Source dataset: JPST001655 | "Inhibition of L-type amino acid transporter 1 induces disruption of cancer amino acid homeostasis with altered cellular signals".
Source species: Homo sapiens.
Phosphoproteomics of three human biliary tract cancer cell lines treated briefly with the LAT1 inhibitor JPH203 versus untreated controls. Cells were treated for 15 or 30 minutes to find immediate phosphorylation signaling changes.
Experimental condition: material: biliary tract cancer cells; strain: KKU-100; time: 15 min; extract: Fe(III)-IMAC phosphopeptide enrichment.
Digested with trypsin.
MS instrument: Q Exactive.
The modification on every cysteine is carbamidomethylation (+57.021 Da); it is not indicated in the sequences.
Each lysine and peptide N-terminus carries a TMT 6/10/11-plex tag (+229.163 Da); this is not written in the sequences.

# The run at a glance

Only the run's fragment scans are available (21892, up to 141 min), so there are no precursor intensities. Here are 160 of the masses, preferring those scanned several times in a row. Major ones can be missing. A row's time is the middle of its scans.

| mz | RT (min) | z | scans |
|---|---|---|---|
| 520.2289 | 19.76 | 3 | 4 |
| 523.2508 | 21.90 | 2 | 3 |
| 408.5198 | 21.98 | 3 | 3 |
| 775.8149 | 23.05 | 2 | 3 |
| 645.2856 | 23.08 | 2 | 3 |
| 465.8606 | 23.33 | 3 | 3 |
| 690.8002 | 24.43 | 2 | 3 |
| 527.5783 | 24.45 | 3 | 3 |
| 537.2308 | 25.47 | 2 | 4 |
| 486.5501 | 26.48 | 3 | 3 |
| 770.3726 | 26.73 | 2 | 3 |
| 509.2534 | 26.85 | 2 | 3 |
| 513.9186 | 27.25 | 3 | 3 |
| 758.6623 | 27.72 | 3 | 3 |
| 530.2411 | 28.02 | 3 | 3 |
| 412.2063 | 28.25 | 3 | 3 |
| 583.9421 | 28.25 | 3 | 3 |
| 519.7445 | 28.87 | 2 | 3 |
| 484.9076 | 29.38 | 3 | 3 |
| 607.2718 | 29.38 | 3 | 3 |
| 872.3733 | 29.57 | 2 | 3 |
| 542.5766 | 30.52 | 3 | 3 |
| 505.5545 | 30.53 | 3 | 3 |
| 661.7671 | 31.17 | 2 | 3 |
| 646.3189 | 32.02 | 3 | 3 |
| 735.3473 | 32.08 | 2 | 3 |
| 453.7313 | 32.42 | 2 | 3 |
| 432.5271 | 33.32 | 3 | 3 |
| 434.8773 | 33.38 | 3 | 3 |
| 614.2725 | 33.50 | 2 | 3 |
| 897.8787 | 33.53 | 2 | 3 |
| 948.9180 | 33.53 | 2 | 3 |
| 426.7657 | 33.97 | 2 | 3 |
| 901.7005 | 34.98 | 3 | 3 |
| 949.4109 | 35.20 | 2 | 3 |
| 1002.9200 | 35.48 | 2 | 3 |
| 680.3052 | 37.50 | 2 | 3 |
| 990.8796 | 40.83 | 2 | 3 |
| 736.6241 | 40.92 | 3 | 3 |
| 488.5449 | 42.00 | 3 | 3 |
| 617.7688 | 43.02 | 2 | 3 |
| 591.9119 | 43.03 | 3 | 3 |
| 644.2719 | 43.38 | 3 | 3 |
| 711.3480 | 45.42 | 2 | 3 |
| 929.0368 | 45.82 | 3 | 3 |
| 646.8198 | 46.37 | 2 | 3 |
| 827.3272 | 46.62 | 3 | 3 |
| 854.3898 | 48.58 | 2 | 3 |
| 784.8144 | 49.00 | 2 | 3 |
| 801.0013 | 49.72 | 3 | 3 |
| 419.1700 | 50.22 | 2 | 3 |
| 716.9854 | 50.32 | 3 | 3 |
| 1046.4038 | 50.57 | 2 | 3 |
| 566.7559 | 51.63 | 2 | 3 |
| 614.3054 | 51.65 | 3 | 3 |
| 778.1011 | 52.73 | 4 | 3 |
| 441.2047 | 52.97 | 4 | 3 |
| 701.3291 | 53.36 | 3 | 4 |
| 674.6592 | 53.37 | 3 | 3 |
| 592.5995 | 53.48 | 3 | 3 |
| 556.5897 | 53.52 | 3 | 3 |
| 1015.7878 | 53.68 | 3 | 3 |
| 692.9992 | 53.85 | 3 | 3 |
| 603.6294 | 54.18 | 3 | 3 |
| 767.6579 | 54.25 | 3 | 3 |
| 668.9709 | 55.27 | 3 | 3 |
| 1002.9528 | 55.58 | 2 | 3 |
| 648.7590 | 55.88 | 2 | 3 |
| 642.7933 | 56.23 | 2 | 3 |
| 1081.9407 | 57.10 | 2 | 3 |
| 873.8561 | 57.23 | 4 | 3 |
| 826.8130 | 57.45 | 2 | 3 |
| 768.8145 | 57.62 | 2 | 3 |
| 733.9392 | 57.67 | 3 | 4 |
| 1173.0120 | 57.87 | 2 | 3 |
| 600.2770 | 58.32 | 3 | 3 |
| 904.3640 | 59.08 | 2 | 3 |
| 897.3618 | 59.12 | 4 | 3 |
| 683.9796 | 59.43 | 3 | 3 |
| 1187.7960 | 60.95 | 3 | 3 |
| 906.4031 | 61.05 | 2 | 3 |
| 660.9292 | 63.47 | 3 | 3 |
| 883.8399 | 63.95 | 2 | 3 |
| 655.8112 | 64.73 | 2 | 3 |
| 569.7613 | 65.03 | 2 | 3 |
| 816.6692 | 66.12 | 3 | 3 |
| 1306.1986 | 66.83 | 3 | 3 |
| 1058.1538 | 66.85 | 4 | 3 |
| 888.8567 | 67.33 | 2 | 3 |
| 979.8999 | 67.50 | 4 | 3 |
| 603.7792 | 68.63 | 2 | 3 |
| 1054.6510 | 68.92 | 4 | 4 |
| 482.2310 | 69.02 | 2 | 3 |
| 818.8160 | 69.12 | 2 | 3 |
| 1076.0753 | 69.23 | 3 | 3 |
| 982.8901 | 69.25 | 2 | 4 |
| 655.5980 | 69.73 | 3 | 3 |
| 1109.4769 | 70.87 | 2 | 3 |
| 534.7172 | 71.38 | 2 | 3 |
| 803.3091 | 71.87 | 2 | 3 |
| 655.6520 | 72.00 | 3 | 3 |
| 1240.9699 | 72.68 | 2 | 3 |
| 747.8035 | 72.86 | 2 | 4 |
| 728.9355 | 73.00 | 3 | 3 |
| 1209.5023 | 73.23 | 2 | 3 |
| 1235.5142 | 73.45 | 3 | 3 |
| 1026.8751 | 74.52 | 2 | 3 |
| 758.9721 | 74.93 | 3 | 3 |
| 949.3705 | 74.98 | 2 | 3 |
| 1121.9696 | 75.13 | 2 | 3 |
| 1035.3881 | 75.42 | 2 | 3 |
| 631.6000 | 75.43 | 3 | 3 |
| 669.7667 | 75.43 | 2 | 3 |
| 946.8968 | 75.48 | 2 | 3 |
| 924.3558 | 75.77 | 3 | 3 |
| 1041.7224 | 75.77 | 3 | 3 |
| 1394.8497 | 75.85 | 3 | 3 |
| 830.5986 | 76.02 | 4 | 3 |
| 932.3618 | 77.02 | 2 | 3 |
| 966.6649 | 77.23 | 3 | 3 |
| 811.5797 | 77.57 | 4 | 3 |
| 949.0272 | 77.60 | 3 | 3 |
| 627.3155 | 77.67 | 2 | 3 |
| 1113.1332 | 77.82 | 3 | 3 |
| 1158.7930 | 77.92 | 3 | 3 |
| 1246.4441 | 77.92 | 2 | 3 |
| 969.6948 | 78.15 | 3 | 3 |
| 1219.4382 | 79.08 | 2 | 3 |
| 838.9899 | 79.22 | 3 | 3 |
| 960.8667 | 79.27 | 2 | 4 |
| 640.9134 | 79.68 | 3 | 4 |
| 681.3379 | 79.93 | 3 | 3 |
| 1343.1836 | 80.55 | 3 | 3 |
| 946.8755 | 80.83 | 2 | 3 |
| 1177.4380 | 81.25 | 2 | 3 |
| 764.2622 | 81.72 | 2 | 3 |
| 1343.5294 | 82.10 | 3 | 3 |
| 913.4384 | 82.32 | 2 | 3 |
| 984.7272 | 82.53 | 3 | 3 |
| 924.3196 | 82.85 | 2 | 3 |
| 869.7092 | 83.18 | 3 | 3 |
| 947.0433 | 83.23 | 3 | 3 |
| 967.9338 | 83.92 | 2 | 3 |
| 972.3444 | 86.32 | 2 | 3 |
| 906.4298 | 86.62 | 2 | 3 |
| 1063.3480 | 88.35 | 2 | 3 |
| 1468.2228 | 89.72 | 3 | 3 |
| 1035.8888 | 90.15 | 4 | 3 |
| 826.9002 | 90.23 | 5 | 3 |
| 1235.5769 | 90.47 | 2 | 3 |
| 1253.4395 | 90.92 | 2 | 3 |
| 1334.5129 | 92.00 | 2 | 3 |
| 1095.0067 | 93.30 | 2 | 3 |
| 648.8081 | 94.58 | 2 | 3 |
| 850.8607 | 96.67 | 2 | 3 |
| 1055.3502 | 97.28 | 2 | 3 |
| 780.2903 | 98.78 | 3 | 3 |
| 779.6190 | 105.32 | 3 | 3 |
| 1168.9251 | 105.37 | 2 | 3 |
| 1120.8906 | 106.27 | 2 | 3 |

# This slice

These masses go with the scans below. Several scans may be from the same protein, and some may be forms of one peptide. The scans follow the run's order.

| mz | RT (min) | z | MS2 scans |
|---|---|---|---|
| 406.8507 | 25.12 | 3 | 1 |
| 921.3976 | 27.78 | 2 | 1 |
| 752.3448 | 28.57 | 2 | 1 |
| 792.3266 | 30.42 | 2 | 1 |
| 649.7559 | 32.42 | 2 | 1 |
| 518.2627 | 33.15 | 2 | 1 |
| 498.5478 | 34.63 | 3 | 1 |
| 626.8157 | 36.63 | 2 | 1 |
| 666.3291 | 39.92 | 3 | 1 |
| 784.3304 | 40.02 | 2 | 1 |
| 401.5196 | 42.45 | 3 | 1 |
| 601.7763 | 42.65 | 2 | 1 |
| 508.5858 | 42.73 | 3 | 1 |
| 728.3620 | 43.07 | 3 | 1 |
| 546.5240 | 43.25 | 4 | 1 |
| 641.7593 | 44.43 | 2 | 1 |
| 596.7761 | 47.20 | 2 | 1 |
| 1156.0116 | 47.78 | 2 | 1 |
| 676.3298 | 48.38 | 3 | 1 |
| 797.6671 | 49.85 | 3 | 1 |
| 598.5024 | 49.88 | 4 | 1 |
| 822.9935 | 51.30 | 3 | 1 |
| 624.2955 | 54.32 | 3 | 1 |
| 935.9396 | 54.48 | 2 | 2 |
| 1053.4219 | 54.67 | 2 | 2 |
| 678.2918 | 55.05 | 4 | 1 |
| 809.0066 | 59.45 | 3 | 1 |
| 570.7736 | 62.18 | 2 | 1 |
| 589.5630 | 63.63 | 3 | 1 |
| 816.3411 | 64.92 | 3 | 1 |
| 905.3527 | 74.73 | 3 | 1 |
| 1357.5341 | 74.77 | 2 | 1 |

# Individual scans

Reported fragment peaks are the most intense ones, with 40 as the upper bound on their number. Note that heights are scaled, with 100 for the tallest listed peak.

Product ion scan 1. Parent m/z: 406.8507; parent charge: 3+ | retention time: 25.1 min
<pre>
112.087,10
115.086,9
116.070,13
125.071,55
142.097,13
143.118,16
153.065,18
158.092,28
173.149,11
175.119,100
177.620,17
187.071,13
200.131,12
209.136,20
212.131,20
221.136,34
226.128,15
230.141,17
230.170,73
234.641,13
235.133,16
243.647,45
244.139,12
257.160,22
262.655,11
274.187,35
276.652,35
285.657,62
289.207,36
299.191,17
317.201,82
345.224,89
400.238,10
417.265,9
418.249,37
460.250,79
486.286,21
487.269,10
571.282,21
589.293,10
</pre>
What each peak is: 175.12 is y1 +R, 274.19 is y2 +V, 345.22 is y3 +A, 317.20 is b1 +S, 158.09 is y1-NH3, 257.16 is y2-NH3, 571.28 is y5-NH3, 400.24 is b2-CH4SO, 289.21 is a1, 112.09 is immonium R-NH3, 230.17 is tag ion
Candidates:
1) SM(ox)S(ph)ENAVR, probability 0.90
2) S(ph)M(ox)SENAVR, probability 0.10
The site of the modification is ambiguous.

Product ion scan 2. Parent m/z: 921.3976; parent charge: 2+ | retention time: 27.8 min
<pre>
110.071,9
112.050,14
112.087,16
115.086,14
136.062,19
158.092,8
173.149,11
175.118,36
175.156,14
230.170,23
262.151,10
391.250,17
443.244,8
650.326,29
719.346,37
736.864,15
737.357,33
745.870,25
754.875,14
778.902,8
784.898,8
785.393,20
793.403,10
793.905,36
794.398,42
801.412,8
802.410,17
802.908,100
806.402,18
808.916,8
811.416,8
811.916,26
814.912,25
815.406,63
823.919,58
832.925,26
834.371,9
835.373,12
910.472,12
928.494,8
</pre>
What each peak is: 175.12 is y1 +R, 262.15 is y2 +S, 650.33 is y5 +PYQ, 158.09 is y1-NH3, 719.35 is y6-H3PO4, 834.37 is y7-H3PO4, 443.24 is b3-H3PO4, 112.09 is immonium R-NH3, 230.17 is tag ion
Candidates:
1) SGS(ph)RGRDS(ph)PYQSR, probability 0.50
2) S(ph)GSRGRDS(ph)PYQSR, probability 0.45
The site of the modification is ambiguous.

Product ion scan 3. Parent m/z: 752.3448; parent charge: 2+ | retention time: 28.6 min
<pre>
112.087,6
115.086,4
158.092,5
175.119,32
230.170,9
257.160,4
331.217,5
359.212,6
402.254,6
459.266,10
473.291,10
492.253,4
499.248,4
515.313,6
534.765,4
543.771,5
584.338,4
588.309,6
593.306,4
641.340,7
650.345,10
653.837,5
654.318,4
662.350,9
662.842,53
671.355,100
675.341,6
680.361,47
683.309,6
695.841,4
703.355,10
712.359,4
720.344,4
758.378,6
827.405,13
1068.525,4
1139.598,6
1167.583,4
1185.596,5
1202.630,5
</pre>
What each peak is: 175.12 is y1 +R, 459.27 is y4 +NAV, 588.31 is y5 +E, 675.34 is y6 +S, 359.21 is b1 +E, 515.31 is b2 +R, 158.09 is y1-NH3, 257.16 is y2-NH3, 758.38 is y7-CH4SO, 584.34 is b3-H3PO4, 331.22 is a1, 654.32 is a3, 703.36 is p-H3PO4(2+), 720.34 is p-CH4SO(2+), 112.09 is immonium R-NH3, 230.17 is tag ion
Candidates:
1) ERS(ph)M(ox)SENAVR, probability 0.95
2) ERSM(ox)S(ph)ENAVR, probability 0.05
The site of the modification is ambiguous.

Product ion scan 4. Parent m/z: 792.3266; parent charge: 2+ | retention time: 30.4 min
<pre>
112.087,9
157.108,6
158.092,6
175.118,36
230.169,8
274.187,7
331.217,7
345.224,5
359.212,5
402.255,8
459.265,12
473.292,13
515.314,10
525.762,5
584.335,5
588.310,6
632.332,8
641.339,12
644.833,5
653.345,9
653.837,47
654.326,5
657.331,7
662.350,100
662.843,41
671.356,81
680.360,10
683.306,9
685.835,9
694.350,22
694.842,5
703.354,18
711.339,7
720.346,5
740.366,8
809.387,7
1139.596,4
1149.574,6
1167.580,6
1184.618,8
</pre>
Against scan 3, this peptide measures about 79.96 Da heavier. Recurring here: scan 3's b1, b2, y1, y4 and y5.
What each peak is: 175.12 is y1 +R, 274.19 is y2 +V, 345.22 is y3 +A, 459.27 is y4 +N, 588.31 is y5 +E, 359.21 is b1 +E, 515.31 is b2 +R, 157.11 is y1-H2O, 158.09 is y1-NH3, 657.33 is y6-H3PO4, 584.34 is b3-H3PO4, 331.22 is a1, 112.09 is immonium R-NH3, 230.17 is tag ion
Candidates:
1) ERS(ph)M(ox)S(ph)ENAVR, probability 0.99

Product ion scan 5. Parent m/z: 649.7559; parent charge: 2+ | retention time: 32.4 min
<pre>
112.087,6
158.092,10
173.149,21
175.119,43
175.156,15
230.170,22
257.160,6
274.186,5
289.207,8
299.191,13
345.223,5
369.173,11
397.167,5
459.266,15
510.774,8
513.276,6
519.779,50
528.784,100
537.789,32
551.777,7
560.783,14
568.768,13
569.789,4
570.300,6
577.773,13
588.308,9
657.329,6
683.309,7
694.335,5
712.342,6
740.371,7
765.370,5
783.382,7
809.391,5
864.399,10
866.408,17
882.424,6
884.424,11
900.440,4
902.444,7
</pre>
Compared with scan 1, the neutral mass is about 79.97 Da heavier. Shared peaks include that scan's y1, y2 and y3. Shifted by that mass: scan 1's b1 to 397.17.
What each peak is: 175.12 is y1 +R, 274.19 is y2 +V, 345.22 is y3 +A, 459.27 is y4 +N, 588.31 is y5 +E, 397.17 is b1 +S(ph), 158.09 is y1-NH3, 257.16 is y2-NH3, 570.30 is y5-H2O, 657.33 is y6-H3PO4, 369.17 is a1, 112.09 is immonium R-NH3, 230.17 is tag ion
Candidates:
1) S(ph)M(ox)S(ph)ENAVR, probability 0.99

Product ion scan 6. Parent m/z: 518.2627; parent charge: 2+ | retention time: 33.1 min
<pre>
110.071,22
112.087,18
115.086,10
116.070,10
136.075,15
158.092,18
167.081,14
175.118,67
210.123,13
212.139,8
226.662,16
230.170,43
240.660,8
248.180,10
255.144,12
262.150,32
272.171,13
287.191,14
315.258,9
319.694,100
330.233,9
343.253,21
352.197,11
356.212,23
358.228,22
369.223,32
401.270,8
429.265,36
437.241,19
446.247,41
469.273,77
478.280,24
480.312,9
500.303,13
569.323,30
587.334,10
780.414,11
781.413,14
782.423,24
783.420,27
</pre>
What each peak is: 175.12 is y1 +R, 272.17 is y2 +P, 369.22 is y3 +P, 287.19 is b1 +G, 358.23 is b2 +A, 429.27 is b3 +A, 500.30 is b4 +A, 158.09 is y1-NH3, 255.14 is y2-NH3, 352.20 is y3-NH3, 569.32 is b5-H3PO4, 330.23 is a2, 401.27 is a3, 469.27 is p-H3PO4(2+), 112.09 is immonium R-NH3, 230.17 is tag ion
Candidates:
1) GAAAS(ph)PPR, probability 0.99

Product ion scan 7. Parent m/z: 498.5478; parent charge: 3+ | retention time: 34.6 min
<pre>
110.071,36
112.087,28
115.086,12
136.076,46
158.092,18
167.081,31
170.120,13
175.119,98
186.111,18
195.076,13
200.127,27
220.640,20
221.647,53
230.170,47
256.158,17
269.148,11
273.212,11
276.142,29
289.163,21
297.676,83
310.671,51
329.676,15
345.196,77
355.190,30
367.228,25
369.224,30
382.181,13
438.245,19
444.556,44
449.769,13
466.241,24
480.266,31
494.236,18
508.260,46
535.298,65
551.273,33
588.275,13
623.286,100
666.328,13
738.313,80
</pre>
What each peak is: 175.12 is y1 +R, 480.27 is b2 +SY, 158.09 is y1-NH3, 112.09 is immonium R-NH3, 136.08 is immonium Y, 230.17 is tag ion
Candidates:
1) SYGGDS(ph)TGGMPR, probability 0.40
2) SYGGDST(ph)GGMPR, probability 0.15
The site of the modification is ambiguous.

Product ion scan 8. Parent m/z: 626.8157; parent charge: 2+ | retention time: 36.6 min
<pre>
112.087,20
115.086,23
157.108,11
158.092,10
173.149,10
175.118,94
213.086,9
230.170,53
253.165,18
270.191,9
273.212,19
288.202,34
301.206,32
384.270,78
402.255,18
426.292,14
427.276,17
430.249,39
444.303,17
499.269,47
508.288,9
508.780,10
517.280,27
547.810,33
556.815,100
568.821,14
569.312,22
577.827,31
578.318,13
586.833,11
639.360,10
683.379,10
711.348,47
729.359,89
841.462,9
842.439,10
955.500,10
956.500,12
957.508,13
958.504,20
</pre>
What each peak is: 175.12 is y1 +R, 444.30 is y3 +LR, 301.21 is b1 +A, 430.25 is b2 +E, 157.11 is y1-H2O, 158.09 is y1-NH3, 426.29 is y3-H2O, 427.28 is y3-NH3, 639.36 is y5-NH3, 499.27 is b3-H3PO4, 711.35 is b5-H3PO4, 273.21 is a1, 402.26 is a2, 577.83 is p-H3PO4(2+), 112.09 is immonium R-NH3, 230.17 is tag ion
Candidates:
1) AES(ph)PDLRR, probability 0.98

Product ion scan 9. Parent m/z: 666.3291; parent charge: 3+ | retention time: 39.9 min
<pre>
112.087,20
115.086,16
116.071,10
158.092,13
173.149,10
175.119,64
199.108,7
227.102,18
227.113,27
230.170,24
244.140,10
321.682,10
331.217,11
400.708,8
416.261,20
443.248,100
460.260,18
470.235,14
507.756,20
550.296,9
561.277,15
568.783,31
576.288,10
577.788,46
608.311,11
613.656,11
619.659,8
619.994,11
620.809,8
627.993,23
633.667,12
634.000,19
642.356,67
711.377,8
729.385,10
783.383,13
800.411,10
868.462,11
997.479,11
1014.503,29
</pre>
What each peak is: 175.12 is y1 +R, 416.26 is y3 +IQ, 642.36 is y5 +PE, 321.68 is y5(2+), 443.25 is y7(2+) +SR, 550.30 is y9(2+) +VD, 331.22 is b1 +T, 460.26 is b2 +E, 158.09 is y1-NH3, 868.46 is y7-NH3, 800.41 is b5-H3PO4, 400.71 is b5-H3PO4(2+), 1014.50 is b7-H3PO4, 507.76 is b7-H3PO4(2+), 633.67 is p-H3PO4(3+), 199.11 is int PE-CO, 227.10 is int PE, 244.14 is int SR, 470.24 is int SRPE, 112.09 is immonium R-NH3, 230.17 is tag ion, 634.00 is p-H3PO4(3+) M+1
Candidates:
1) TES(ph)RDVDSRPEIQR, probability 0.98

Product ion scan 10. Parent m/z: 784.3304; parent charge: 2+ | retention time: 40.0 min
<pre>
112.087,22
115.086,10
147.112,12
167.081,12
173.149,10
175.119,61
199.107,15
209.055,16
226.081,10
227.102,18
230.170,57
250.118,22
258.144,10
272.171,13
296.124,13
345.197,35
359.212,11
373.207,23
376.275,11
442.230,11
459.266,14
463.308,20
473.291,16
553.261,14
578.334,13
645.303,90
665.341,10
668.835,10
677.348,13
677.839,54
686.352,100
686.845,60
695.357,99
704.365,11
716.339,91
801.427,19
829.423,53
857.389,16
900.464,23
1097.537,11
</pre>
Compared with scan 4, this peptide measures about 15.99 Da lighter. Shared peaks include that scan's b1, y1 and y4.
What each peak is: 175.12 is y1 +R, 459.27 is y4 +NAV, 359.21 is b1 +E, 112.09 is immonium R-NH3, 230.17 is tag ion
Candidates:
1) ERS(ph)MS(ph)ENAVR, probability 0.90

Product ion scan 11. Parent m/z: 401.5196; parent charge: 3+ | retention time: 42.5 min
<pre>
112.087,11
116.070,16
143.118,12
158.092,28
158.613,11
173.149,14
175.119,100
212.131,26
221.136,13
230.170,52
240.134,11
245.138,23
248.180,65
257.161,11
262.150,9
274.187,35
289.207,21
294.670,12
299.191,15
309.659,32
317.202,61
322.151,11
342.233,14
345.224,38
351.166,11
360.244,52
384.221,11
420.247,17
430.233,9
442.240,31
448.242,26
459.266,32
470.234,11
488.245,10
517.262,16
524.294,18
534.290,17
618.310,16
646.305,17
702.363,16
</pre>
Against scan 1, the neutral mass is about 15.99 Da lighter. Shared peaks include scan 1's b1, y1, y2 and y3.
What each peak is: 175.12 is y1 +R, 274.19 is y2 +V, 345.22 is y3 +A, 459.27 is y4 +N, 317.20 is b1 +S, 448.24 is b2 +M, 158.09 is y1-NH3, 257.16 is y2-NH3, 442.24 is y4-NH3, 430.23 is b2-H2O, 517.26 is b3-H3PO4, 646.31 is b4-H3PO4, 289.21 is a1, 420.25 is a2, 112.09 is immonium R-NH3, 230.17 is tag ion
Candidates:
1) SMS(ph)ENAVR, probability 0.99

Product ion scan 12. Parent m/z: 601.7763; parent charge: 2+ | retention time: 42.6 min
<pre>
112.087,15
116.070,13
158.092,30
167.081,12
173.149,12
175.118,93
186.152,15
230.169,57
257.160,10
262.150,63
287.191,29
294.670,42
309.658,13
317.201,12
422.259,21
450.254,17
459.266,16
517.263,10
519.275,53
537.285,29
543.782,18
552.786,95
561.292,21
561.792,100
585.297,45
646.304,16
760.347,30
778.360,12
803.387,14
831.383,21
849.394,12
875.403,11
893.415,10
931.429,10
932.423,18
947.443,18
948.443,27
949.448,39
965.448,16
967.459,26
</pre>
Same neutral mass as scan 11, in a different charge state and at about the same time. Recurring here: scan 11's b1, y1 and y4.
What each peak is: 175.12 is y1 +R, 459.27 is y4 +NAV, 317.20 is b1 +S, 158.09 is y1-NH3, 257.16 is y2-NH3, 517.26 is b3-H3PO4, 646.30 is b4-H3PO4, 760.35 is b5-H3PO4, 831.38 is b6-H3PO4, 552.79 is p-H3PO4(2+), 112.09 is immonium R-NH3, 230.17 is tag ion
Candidates:
1) SMS(ph)ENAVR, probability 0.95

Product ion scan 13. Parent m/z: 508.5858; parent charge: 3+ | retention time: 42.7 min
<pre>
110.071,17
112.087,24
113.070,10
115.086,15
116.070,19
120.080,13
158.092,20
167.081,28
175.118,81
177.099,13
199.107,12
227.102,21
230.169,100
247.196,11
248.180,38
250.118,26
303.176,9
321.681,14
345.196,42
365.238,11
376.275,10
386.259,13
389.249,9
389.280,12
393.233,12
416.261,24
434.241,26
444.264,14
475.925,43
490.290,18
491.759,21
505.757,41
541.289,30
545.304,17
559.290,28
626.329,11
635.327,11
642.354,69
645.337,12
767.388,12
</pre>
Against scan 9, the neutral mass is about 473.23 Da lighter. Shared peaks include scan 9's y1, y3, y5 and y5(2+).
What each peak is: 175.12 is y1 +R, 303.18 is y2 +Q, 416.26 is y3 +I, 545.30 is y4 +E, 642.35 is y5 +P, 321.68 is y5(2+), 345.20 is b1 +D, 444.26 is b2 +V, 559.29 is b3 +D, 158.09 is y1-NH3, 434.24 is y7-H3PO4(2+), 491.76 is y8-H3PO4(2+), 505.76 is b7-H3PO4(2+), 626.33 is b9-H3PO4(2+), 475.93 is p-H3PO4(3+), 199.11 is int PE-CO, 227.10 is int PE, 112.09 is immonium R-NH3, 230.17 is tag ion
Candidates:
1) DVDS(ph)RPEIQR, probability 0.99

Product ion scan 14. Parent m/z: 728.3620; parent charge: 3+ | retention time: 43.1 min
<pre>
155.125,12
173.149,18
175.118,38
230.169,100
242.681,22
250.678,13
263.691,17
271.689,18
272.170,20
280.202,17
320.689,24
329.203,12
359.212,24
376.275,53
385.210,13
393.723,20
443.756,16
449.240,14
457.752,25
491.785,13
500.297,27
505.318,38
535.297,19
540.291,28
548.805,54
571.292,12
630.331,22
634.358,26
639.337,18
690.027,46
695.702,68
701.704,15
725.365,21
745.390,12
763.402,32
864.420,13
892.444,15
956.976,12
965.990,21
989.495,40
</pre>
What each peak is: 376.28 is y1 +K, 505.32 is y2 +E, 634.36 is y3 +E, 763.40 is y4 +E, 892.44 is y5 +E, 989.50 is y6 +P, 271.69 is b2(2+) +RR, 329.20 is b3(2+) +D, 393.72 is b4(2+) +E, 457.75 is b5(2+) +Q, 745.39 is y4-H2O, 320.69 is b3-NH3(2+), 385.21 is b4-NH3(2+), 449.24 is b5-NH3(2+), 548.81 is b7-H3PO4(2+), 695.70 is p-H3PO4(3+), 230.17 is tag ion
Candidates:
1) RRDEQLS(ph)PEEEEK, probability 0.99

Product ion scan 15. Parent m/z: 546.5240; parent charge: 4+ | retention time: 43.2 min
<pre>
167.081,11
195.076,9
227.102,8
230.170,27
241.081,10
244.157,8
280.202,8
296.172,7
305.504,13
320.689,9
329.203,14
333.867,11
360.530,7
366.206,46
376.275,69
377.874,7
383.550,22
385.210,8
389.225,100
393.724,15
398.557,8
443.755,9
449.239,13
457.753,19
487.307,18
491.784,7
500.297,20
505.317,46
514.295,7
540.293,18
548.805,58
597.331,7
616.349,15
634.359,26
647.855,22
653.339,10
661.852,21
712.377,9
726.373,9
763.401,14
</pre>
The same neutral mass as scan 14, in a different charge state and at about the same time. The peaks in common include that scan's b3(2+), b4(2+), b5(2+), y1, y2, y3 and y4.
What each peak is: 376.28 is y1 +K, 505.32 is y2 +E, 634.36 is y3 +E, 763.40 is y4 +E, 329.20 is b3(2+) +RRD, 393.72 is b4(2+) +E, 457.75 is b5(2+) +Q, 305.50 is b5(3+), 514.30 is b6(2+) +L, 487.31 is y2-H2O, 244.16 is y2-H2O(2+), 616.35 is y3-H2O, 320.69 is b3-NH3(2+), 385.21 is b4-NH3(2+), 449.24 is b5-NH3(2+), 548.81 is b7-H3PO4(2+), 597.33 is b8-H3PO4(2+), 661.85 is b9-H3PO4(2+), 726.37 is b10-H3PO4(2+), 227.10 is int PE, 230.17 is tag ion
Candidates:
1) RRDEQLS(ph)PEEEEK, probability 0.99

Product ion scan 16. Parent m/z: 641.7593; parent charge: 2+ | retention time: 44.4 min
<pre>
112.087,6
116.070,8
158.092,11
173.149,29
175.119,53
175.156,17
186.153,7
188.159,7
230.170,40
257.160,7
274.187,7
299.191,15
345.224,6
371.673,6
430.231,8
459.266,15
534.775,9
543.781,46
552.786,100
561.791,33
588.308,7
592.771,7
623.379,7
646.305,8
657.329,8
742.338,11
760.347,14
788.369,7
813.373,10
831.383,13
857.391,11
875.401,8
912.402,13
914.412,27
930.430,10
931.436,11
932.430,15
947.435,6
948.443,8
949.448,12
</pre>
Compared with scan 11, this peptide measures about 79.97 Da heavier. The peaks in common include scan 11's y1, y2, y3 and y4.
What each peak is: 175.12 is y1 +R, 274.19 is y2 +V, 345.22 is y3 +A, 459.27 is y4 +N, 588.31 is y5 +E, 158.09 is y1-NH3, 257.16 is y2-NH3, 657.33 is y6-H3PO4, 788.37 is y7-H3PO4, 430.23 is b2-H3PO4, 592.77 is p-H3PO4(2+), 112.09 is immonium R-NH3, 230.17 is tag ion
Candidates:
1) S(ph)MS(ph)ENAVR, probability 0.99

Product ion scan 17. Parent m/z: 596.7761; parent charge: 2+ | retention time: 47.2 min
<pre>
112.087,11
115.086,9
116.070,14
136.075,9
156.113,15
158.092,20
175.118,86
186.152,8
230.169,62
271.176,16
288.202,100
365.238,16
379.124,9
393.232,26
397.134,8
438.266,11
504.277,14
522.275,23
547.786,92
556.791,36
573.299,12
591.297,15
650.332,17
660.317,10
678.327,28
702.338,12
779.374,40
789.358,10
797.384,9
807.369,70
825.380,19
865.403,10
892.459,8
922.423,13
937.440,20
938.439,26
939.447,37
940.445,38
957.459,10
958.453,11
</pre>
What each peak is: 175.12 is y1 +R, 288.20 is y2 +I, 504.28 is y4 +SE, 393.23 is b1 +Y, 522.28 is b2 +E, 158.09 is y1-NH3, 271.18 is y2-NH3, 573.30 is y5-H3PO4, 702.34 is y6-H3PO4, 591.30 is b3-H3PO4, 678.33 is b4-H3PO4, 807.37 is b5-H3PO4, 365.24 is a1, 547.79 is p-H3PO4(2+), 112.09 is immonium R-NH3, 136.08 is immonium Y, 230.17 is tag ion
Candidates:
1) YES(ph)SEIR, probability 0.98

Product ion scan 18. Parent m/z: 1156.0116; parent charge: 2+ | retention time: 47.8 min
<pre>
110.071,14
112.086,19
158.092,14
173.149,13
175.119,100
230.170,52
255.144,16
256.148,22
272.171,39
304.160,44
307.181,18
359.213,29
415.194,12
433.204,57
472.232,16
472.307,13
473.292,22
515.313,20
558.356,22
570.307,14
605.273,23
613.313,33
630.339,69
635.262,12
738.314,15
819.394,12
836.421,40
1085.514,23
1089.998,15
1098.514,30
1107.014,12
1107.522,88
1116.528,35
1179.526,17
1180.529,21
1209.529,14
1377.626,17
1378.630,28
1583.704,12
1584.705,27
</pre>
What each peak is: 175.12 is y1 +R, 304.16 is y2 +E, 433.20 is y3 +E, 635.26 is y5 +SD, 1179.53 is y10, 1377.63 is y12 +PT, 359.21 is b1 +E, 515.31 is b2 +R, 630.34 is b3 +D, 158.09 is y1-NH3, 415.19 is y3-H2O, 1583.70 is y14-H3PO4, 613.31 is b3-NH3, 836.42 is b5-H3PO4, 1107.01 is p-H3PO4(2+), 110.07 is immonium H, 112.09 is immonium R-NH3, 230.17 is tag ion, 1180.53 is y10 M+1, 1378.63 is y12 M+1
Candidates:
1) ERDHS(ph)PTPSVFNSDEER, probability 0.98

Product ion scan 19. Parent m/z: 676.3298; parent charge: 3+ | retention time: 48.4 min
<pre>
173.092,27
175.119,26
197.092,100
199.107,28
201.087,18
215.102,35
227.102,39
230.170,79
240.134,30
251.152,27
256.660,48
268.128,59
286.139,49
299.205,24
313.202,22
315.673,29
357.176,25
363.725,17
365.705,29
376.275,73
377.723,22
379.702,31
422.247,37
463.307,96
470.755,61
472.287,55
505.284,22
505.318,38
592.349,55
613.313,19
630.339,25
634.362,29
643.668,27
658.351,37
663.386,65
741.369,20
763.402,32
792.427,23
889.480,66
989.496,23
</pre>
Relative to scan 14, the neutral mass is about 156.10 Da lighter. Recurring here: that scan's y1, y2, y3, y4 and y6. Shifted by that mass, divided by the ion's charge: scan 14's b3(2+) to 251.15 (b2(2+) here), b4(2+) to 315.67 (b3(2+) here), b5(2+) to 379.70 (b4(2+) here).
What each peak is: 376.28 is y1 +K, 505.32 is y2 +E, 634.36 is y3 +E, 763.40 is y4 +E, 989.50 is y6 +PE, 251.15 is b2(2+) +RD, 630.34 is b3 +E, 315.67 is b3(2+), 379.70 is b4(2+) +Q, 613.31 is b3-NH3, 741.37 is b4-NH3, 470.76 is b6-H3PO4(2+), 643.67 is p-H3PO4(3+), 230.17 is tag ion
Candidates:
1) RDEQLS(ph)PEEEEK, probability 0.99

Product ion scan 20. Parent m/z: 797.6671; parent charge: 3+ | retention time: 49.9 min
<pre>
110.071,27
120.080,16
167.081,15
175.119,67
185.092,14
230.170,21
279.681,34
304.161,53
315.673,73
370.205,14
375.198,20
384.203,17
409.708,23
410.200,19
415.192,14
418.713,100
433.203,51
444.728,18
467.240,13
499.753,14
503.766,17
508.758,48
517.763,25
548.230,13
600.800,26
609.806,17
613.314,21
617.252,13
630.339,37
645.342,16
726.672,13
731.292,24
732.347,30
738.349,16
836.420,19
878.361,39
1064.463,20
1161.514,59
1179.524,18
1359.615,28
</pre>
Compared with scan 18, this peptide measures about 79.97 Da heavier. The peaks in common include scan 18's b3, y1, y2 and y3.
What each peak is: 175.12 is y1 +R, 304.16 is y2 +E, 433.20 is y3 +E, 548.23 is y4 +D, 630.34 is b3 +ERD, 315.67 is b3(2+), 384.20 is b4(2+) +H, 415.19 is y3-H2O, 617.25 is y5-H3PO4, 731.29 is y6-H3PO4, 878.36 is y7-H3PO4, 1064.46 is y9-H3PO4, 1161.51 is y10-H3PO4, 1359.62 is y12-H3PO4, 613.31 is b3-NH3, 375.20 is b4-H2O(2+), 836.42 is b5-H3PO4, 418.71 is b5-H3PO4(2+), 467.24 is b6-H3PO4(2+), 517.76 is b7-H3PO4(2+), 609.81 is b9-H3PO4(2+), 167.08 is int PS-H2O, 185.09 is int PS, 110.07 is immonium H, 120.08 is immonium F, 230.17 is tag ion
Candidates:
1) ERDHS(ph)PTPSVFNS(ph)DEER, probability 0.99

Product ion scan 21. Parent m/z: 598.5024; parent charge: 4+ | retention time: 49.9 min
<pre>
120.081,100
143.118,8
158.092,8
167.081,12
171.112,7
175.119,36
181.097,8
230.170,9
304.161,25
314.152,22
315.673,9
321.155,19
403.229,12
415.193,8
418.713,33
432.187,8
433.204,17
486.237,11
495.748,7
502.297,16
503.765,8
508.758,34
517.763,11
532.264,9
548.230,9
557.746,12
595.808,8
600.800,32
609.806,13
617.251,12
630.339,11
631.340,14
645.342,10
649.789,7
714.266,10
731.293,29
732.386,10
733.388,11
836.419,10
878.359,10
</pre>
Same neutral mass as scan 20, in a different charge state and at about the same time. Shared peaks include scan 20's b3, b3(2+), y1, y2, y3 and y4.
What each peak is: 175.12 is y1 +R, 304.16 is y2 +E, 433.20 is y3 +E, 548.23 is y4 +D, 630.34 is b3 +ERD, 315.67 is b3(2+), 158.09 is y1-NH3, 415.19 is y3-H2O, 617.25 is y5-H3PO4, 731.29 is y6-H3PO4, 878.36 is y7-H3PO4, 836.42 is b5-H3PO4, 418.71 is b5-H3PO4(2+), 517.76 is b7-H3PO4(2+), 557.75 is b7-H2O(2+), 609.81 is b9-H3PO4(2+), 649.79 is b9-H2O(2+), 120.08 is immonium F, 230.17 is tag ion
Candidates:
1) ERDHS(ph)PTPSVFNS(ph)DEER, probability 0.95

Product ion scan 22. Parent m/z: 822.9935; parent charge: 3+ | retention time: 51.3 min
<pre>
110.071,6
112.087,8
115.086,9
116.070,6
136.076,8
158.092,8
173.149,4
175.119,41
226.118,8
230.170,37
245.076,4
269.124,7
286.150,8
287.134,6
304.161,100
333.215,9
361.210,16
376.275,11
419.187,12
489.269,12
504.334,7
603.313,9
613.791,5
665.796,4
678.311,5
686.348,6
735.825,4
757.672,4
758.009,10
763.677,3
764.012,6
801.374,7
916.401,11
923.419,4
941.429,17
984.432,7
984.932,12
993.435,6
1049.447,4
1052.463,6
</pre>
What each peak is: 175.12 is y1 +R, 304.16 is y2 +E, 419.19 is y3 +D, 361.21 is b1 +M, 489.27 is b2 +Q, 603.31 is b3 +N, 158.09 is y1-NH3, 286.15 is y2-H2O, 287.13 is y2-NH3, 941.43 is y8-H3PO4, 613.79 is y10-H3PO4(2+), 678.31 is y11-H3PO4(2+), 735.83 is y12-H3PO4(2+), 686.35 is b4-H3PO4, 801.37 is b5-H3PO4, 916.40 is b6-H3PO4, 665.80 is b9-H3PO4(2+), 333.22 is a1, 226.12 is int PQ, 245.08 is int DE, 112.09 is immonium R-NH3, 230.17 is tag ion
Candidates:
1) MQNT(ph)DDEERPQLS(ph)DDER, probability 0.99

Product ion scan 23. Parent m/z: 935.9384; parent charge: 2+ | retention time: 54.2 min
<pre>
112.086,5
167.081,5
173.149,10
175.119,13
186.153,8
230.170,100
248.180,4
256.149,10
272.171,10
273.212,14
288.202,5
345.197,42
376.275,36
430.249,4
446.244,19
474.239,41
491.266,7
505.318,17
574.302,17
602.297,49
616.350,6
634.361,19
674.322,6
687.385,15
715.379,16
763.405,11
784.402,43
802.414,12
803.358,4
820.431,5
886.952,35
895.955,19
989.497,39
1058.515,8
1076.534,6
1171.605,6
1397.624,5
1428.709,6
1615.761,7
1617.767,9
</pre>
Relative to scan 19, this peptide measures about 156.11 Da lighter. The peaks in common include scan 19's y1, y2, y3, y4 and y6. Shifted by that mass: scan 19's b3 to 474.24 (b2 here).
What each peak is: 376.28 is y1 +K, 505.32 is y2 +E, 634.36 is y3 +E, 763.41 is y4 +E, 989.50 is y6 +PE, 345.20 is b1 +D, 474.24 is b2 +E, 602.30 is b3 +Q, 715.38 is b4 +L, 616.35 is y3-H2O, 1058.52 is y7-H3PO4, 1171.61 is y8-H3PO4, 1428.71 is y10-H3PO4, 784.40 is b5-H3PO4, 446.24 is a2, 574.30 is a3, 687.39 is a4, 886.95 is p-H3PO4(2+), 230.17 is tag ion
Candidates:
1) DEQLS(ph)PEEEEK, probability 0.99

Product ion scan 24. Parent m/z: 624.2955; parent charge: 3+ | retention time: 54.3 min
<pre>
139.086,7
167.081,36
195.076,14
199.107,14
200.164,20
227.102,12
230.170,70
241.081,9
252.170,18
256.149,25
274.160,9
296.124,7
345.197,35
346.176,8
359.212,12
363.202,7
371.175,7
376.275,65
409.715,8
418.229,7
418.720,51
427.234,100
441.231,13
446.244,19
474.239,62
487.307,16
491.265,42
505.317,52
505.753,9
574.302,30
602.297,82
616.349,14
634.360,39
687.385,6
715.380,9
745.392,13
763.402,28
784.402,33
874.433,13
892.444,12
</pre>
Same neutral mass as scan 23, in a different charge state and at about the same time. Shared peaks include scan 23's b1, b2, b3, b4, y1, y2, y3 and y4.
What each peak is: 376.28 is y1 +K, 505.32 is y2 +E, 634.36 is y3 +E, 763.40 is y4 +E, 892.44 is y5 +E, 345.20 is b1 +D, 474.24 is b2 +E, 602.30 is b3 +Q, 715.38 is b4 +L, 487.31 is y2-H2O, 616.35 is y3-H2O, 745.39 is y4-H2O, 874.43 is y5-H2O, 784.40 is b5-H3PO4, 446.24 is a2, 574.30 is a3, 687.39 is a4, 199.11 is int PE-CO, 227.10 is int PE, 230.17 is tag ion
Candidates:
1) DEQLS(ph)PEEEEK, probability 0.99

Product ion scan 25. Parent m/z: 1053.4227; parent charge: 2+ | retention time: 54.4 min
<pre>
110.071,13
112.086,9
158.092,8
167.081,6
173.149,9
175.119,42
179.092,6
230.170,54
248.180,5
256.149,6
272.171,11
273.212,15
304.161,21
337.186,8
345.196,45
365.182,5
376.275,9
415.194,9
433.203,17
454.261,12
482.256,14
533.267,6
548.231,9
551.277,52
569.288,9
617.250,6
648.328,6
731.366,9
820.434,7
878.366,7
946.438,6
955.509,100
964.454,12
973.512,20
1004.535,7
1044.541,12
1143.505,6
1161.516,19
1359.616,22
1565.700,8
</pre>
Compared with scan 18, this peptide measures about 205.18 Da lighter. The peaks in common include that scan's y1, y2 and y3.
What each peak is: 175.12 is y1 +R, 304.16 is y2 +E, 433.20 is y3 +E, 548.23 is y4 +D, 345.20 is b1 +D, 482.26 is b2 +H, 158.09 is y1-NH3, 415.19 is y3-H2O, 617.25 is y5-H3PO4, 878.37 is y7-H3PO4, 1161.52 is y10-H3PO4, 1359.62 is y12-H3PO4, 551.28 is b3-H3PO4, 648.33 is b4-H3PO4, 454.26 is a2, 110.07 is immonium H, 112.09 is immonium R-NH3, 230.17 is tag ion
Candidates:
1) DHS(ph)PTPSVFNS(ph)DEER, probability 0.90
2) DHSPT(ph)PSVFNS(ph)DEER, probability 0.05
The site of the modification is ambiguous.

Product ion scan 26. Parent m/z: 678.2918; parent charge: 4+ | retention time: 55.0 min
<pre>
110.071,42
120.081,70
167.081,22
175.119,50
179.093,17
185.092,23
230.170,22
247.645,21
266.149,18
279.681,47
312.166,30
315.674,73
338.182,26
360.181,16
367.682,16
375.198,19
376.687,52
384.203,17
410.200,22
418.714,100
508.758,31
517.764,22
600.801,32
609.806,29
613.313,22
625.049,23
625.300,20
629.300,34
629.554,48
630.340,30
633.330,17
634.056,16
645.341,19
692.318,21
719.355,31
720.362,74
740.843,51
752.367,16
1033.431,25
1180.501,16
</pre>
Against scan 21, this peptide measures about 319.16 Da heavier. Shared peaks include that scan's b3, b3(2+) and y1. Moved by the same mass: scan 21's y3 to 752.37 (y5 here).
What each peak is: 175.12 is y1 +R, 338.18 is y2 +Y, 247.65 is y3(2+) +R, 312.17 is y4(2+) +E, 752.37 is y5 +E, 376.69 is y5(2+), 630.34 is b3 +ERD, 315.67 is b3(2+), 384.20 is b4(2+) +H, 367.68 is y5-H2O(2+), 692.32 is y11-H3PO4(2+), 740.84 is y12-H3PO4(2+), 613.31 is b3-NH3, 375.20 is b4-H2O(2+), 418.71 is b5-H3PO4(2+), 517.76 is b7-H3PO4(2+), 609.81 is b9-H3PO4(2+), 167.08 is int PS-H2O, 185.09 is int PS, 110.07 is immonium H, 120.08 is immonium F, 230.17 is tag ion
Candidates:
1) ERDHS(ph)PTPSVFNS(ph)DEERYR, probability 0.70
2) ERDHS(ph)PTPS(ph)VFNSDEERYR, probability 0.20
3) ERDHSPT(ph)PSVFNS(ph)DEERYR, probability 0.05
The site of the modification is ambiguous.

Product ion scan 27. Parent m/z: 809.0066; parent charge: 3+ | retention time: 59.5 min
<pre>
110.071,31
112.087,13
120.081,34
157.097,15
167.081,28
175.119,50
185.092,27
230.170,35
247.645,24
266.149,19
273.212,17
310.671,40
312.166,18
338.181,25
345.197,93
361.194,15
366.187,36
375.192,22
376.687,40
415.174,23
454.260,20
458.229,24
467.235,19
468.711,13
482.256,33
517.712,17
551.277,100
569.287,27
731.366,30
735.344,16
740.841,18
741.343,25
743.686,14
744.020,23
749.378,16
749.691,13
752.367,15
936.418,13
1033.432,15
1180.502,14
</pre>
Compared with scan 25, this peptide measures about 319.17 Da heavier. The peaks in common include that scan's b1, b2 and y1. Shifted by that mass: scan 25's y3 to 752.37 (y5 here).
What each peak is: 175.12 is y1 +R, 338.18 is y2 +Y, 247.65 is y3(2+) +R, 312.17 is y4(2+) +E, 752.37 is y5 +E, 376.69 is y5(2+), 345.20 is b1 +D, 482.26 is b2 +H, 569.29 is b3 +S, 735.34 is y5-NH3, 936.42 is y7-H3PO4, 468.71 is y7-H3PO4(2+), 740.84 is y12-H3PO4(2+), 551.28 is b3-H2O, 749.38 is b5-H3PO4, 375.19 is b5-H3PO4(2+), 415.17 is b5-H2O(2+), 467.24 is b7-H3PO4(2+), 454.26 is a2, 157.10 is int SP-CO, 167.08 is int SP-H2O, 185.09 is int SP, 110.07 is immonium H, 112.09 is immonium R-NH3, 120.08 is immonium F, 230.17 is tag ion, 741.34 is y12-H3PO4(2+) M+1
Candidates:
1) DHSPT(ph)PSVFNS(ph)DEERYR, probability 0.80
2) DHSPT(ph)PS(ph)VFNSDEERYR, probability 0.10
The site of the modification is ambiguous.

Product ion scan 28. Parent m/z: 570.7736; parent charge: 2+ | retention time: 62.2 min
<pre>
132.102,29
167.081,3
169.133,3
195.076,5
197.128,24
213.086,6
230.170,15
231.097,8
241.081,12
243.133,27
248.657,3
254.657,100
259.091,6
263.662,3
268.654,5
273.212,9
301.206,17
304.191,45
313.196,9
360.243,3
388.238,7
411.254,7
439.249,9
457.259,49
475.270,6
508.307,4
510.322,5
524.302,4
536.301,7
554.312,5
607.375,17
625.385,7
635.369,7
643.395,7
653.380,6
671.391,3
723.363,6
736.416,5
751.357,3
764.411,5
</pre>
What each peak is: 132.10 is y1 +L, 301.21 is b1 +A, 388.24 is b2 +S, 751.36 is b5 +S(ph)PV, 243.13 is y2-H2O, 457.26 is b3-H3PO4, 554.31 is b4-H3PO4, 653.38 is b5-H3PO4, 273.21 is a1, 360.24 is a2, 723.36 is a5, 230.17 is tag ion
Candidates:
1) ASS(ph)PVEEL, probability 0.99

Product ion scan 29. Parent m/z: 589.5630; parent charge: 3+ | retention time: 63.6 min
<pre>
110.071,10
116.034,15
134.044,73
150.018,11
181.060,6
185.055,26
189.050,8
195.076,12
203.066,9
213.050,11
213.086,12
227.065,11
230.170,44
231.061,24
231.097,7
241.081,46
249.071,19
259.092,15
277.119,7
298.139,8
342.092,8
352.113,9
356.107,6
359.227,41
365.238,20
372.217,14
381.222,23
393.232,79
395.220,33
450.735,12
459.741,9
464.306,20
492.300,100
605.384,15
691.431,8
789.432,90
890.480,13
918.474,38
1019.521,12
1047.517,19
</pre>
What each peak is: 134.04 is y1 +D, 249.07 is y2 +D, 393.23 is b1 +Y, 492.30 is b2 +V, 605.38 is b3 +I, 116.03 is y1-H2O, 231.06 is y2-H2O, 789.43 is b5-H3PO4, 918.47 is b6-H3PO4, 1047.52 is b7-H3PO4, 365.24 is a1, 464.31 is a2, 231.10 is int EE-CO, 241.08 is int EE-H2O, 259.09 is int EE, 230.17 is tag ion
Candidates:
1) YVIS(ph)DEEEEDDD, probability 0.99

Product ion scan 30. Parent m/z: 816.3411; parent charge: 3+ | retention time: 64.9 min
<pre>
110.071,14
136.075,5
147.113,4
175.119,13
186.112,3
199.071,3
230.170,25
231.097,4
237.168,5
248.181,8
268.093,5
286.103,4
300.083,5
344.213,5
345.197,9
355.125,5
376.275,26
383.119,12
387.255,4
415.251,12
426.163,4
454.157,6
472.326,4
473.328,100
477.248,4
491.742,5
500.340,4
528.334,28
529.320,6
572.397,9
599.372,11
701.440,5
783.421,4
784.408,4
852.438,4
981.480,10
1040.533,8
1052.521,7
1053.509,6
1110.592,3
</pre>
What each peak is: 376.28 is y1 +K, 473.33 is y2 +P, 237.17 is y2(2+), 572.40 is y3 +V, 701.44 is y4 +E, 344.21 is b1 +N, 415.25 is b2 +A, 528.33 is b3 +I, 599.37 is b4 +A, 783.42 is b6-H3PO4, 387.26 is a2, 500.34 is a3, 231.10 is int TE, 230.17 is tag ion
Candidates:
1) NAIAS(ph)DS(ph)EADS(ph)DTEVPK, probability 0.45
2) NAIAS(ph)DSEADS(ph)DT(ph)EVPK, probability 0.25
3) NAIAS(ph)DS(ph)EADSDT(ph)EVPK, probability 0.15
4) NAIASDS(ph)EADS(ph)DT(ph)EVPK, probability 0.10
The site of the modification is ambiguous.

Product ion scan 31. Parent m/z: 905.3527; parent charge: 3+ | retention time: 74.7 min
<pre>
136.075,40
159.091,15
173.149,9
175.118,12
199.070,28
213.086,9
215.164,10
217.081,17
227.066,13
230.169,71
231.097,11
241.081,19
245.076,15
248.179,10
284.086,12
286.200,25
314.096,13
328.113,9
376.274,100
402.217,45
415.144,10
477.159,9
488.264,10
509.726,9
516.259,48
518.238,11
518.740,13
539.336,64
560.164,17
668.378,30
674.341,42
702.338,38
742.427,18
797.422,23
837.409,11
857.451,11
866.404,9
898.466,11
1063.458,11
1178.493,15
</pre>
What each peak is: 376.27 is y1 +K, 539.34 is y2 +Y, 668.38 is y3 +E, 797.42 is y4 +E, 898.47 is y5 +T, 402.22 is b2 +GD, 516.26 is b3 +N, 702.34 is b4 +W, 1063.46 is b7-H3PO4, 1178.49 is b8-H3PO4, 488.26 is a3, 674.34 is a4, 199.07 is int DT-H2O, 213.09 is int TE-H2O, 217.08 is int DT, 227.07 is int ED-H2O, 231.10 is int TE, 245.08 is int ED, 136.08 is immonium Y, 159.09 is immonium W, 230.17 is tag ion
Candidates:
1) GDNWYS(ph)EDEDT(ph)DTEEYK, probability 0.95

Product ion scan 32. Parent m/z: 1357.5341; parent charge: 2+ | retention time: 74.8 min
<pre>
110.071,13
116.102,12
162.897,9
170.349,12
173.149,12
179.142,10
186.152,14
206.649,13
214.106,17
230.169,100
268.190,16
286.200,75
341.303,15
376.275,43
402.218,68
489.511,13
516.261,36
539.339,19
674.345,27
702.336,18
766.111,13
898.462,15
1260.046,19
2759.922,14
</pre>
What each peak is: 376.28 is y1 +K, 539.34 is y2 +Y, 898.46 is y5 +TEE, 402.22 is b2 +GD, 516.26 is b3 +N, 702.34 is b4 +W, 674.35 is a4, 230.17 is tag ion
Candidates:
1) GDNWYS(ph)EDEDT(ph)DTEEYK, probability 0.40
2) GDNWY(ph)S(ph)EDEDTDTEEYK, probability 0.30
3) GDNWY(ph)SEDEDT(ph)DTEEYK, probability 0.15
The site of the modification is ambiguous.

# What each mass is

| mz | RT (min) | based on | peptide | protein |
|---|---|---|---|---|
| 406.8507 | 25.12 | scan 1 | SM(ox)S(ph)ENAVR (site uncertain) | MFF |
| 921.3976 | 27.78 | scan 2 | SGS(ph)RGRDS(ph)PYQSR (site uncertain) | SRSF9 |
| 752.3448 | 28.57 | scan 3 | ERS(ph)M(ox)SENAVR (site uncertain) | MFF |
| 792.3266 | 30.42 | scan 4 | ERS(ph)M(ox)S(ph)ENAVR | MFF |
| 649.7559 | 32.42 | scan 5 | S(ph)M(ox)S(ph)ENAVR | MFF |
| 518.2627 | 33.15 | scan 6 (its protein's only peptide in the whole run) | GAAAS(ph)PPR | DONSON (rests on one peptide) |
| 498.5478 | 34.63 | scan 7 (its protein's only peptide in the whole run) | SYGGDS(ph)TGGMPR (only a guess) | PAPLN, if the peptide is right (rests on one peptide) |
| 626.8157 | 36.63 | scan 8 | AES(ph)PDLRR | FIP1L1 |
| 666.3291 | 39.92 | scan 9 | TES(ph)RDVDSRPEIQR | CMTM4 |
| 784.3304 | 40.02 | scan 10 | ERS(ph)MS(ph)ENAVR | MFF |
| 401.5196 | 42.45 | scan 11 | SMS(ph)ENAVR | MFF |
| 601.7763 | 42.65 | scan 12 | SMS(ph)ENAVR | MFF |
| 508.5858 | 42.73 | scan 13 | DVDS(ph)RPEIQR | CMTM4 |
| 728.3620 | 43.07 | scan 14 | RRDEQLS(ph)PEEEEK | FOSL2 |
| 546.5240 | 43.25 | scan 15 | RRDEQLS(ph)PEEEEK | FOSL2 |
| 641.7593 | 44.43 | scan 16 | S(ph)MS(ph)ENAVR | MFF |
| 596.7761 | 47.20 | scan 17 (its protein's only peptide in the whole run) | YES(ph)SEIR | CRELD2 (rests on one peptide) |
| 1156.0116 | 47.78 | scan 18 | ERDHS(ph)PTPSVFNSDEER | FIP1L1 |
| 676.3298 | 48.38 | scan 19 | RDEQLS(ph)PEEEEK | FOSL2 |
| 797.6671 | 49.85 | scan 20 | ERDHS(ph)PTPSVFNS(ph)DEER | FIP1L1 |
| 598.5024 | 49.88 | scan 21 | ERDHS(ph)PTPSVFNS(ph)DEER | FIP1L1 |
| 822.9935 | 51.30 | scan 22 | MQNT(ph)DDEERPQLS(ph)DDER | LEO1 |
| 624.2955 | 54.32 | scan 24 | DEQLS(ph)PEEEEK | FOSL2 |
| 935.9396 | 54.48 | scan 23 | DEQLS(ph)PEEEEK | FOSL2 |
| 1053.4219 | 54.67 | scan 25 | DHS(ph)PTPSVFNS(ph)DEER (site uncertain) | FIP1L1 |
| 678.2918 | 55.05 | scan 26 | ERDHS(ph)PTPSVFNS(ph)DEERYR (site uncertain) | FIP1L1 |
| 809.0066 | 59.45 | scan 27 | DHSPT(ph)PSVFNS(ph)DEERYR (site uncertain) | FIP1L1 |
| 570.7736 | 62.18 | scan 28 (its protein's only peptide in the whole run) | ASS(ph)PVEEL | TAX1BP1 (rests on one peptide) |
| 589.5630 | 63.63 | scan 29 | YVIS(ph)DEEEEDDD | LEO1 |
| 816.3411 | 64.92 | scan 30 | NAIAS(ph)DS(ph)EADS(ph)DTEVPK (site uncertain) | LEO1 |
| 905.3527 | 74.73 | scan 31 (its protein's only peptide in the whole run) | GDNWYS(ph)EDEDT(ph)DTEEYK | RIC8B (rests on one peptide) |
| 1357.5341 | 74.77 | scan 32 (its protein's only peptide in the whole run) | GDNWYS(ph)EDEDT(ph)DTEEYK (site uncertain) | RIC8B (rests on one peptide) |

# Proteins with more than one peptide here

- Scans 1, 3, 4, 5, 10, 11, 12 and 16: 2 peptides of Mitochondrial fission factor (MFF, Q9GZY8). These scans cover residues 153-162 of its 342 residues.
- Scans 8, 18, 20, 21, 25, 26 and 27: 5 peptides of Pre-mRNA 3'-end-processing factor FIP1 (FIP1L1, Q6UN15). These scans cover residues 302-309 and 488-506 of its 594 residues.
- Scans 9 and 13: 2 peptides of CKLF-like MARVEL transmembrane domain-containing protein 4 (CMTM4, Q8IZR5). These scans cover residues 192-205 of its 234 residues.
- Scans 14, 15, 19, 23 and 24: 3 peptides of Fos-related antigen 2 (FOSL2, P15408). These scans cover residues 114-126 of its 326 residues.
- Scans 22, 29 and 30: 3 peptides of RNA polymerase-associated protein LEO1 (LEO1, Q8WVC0). These scans cover residues 185-201, 290-306 and 655-666 of its 666 residues.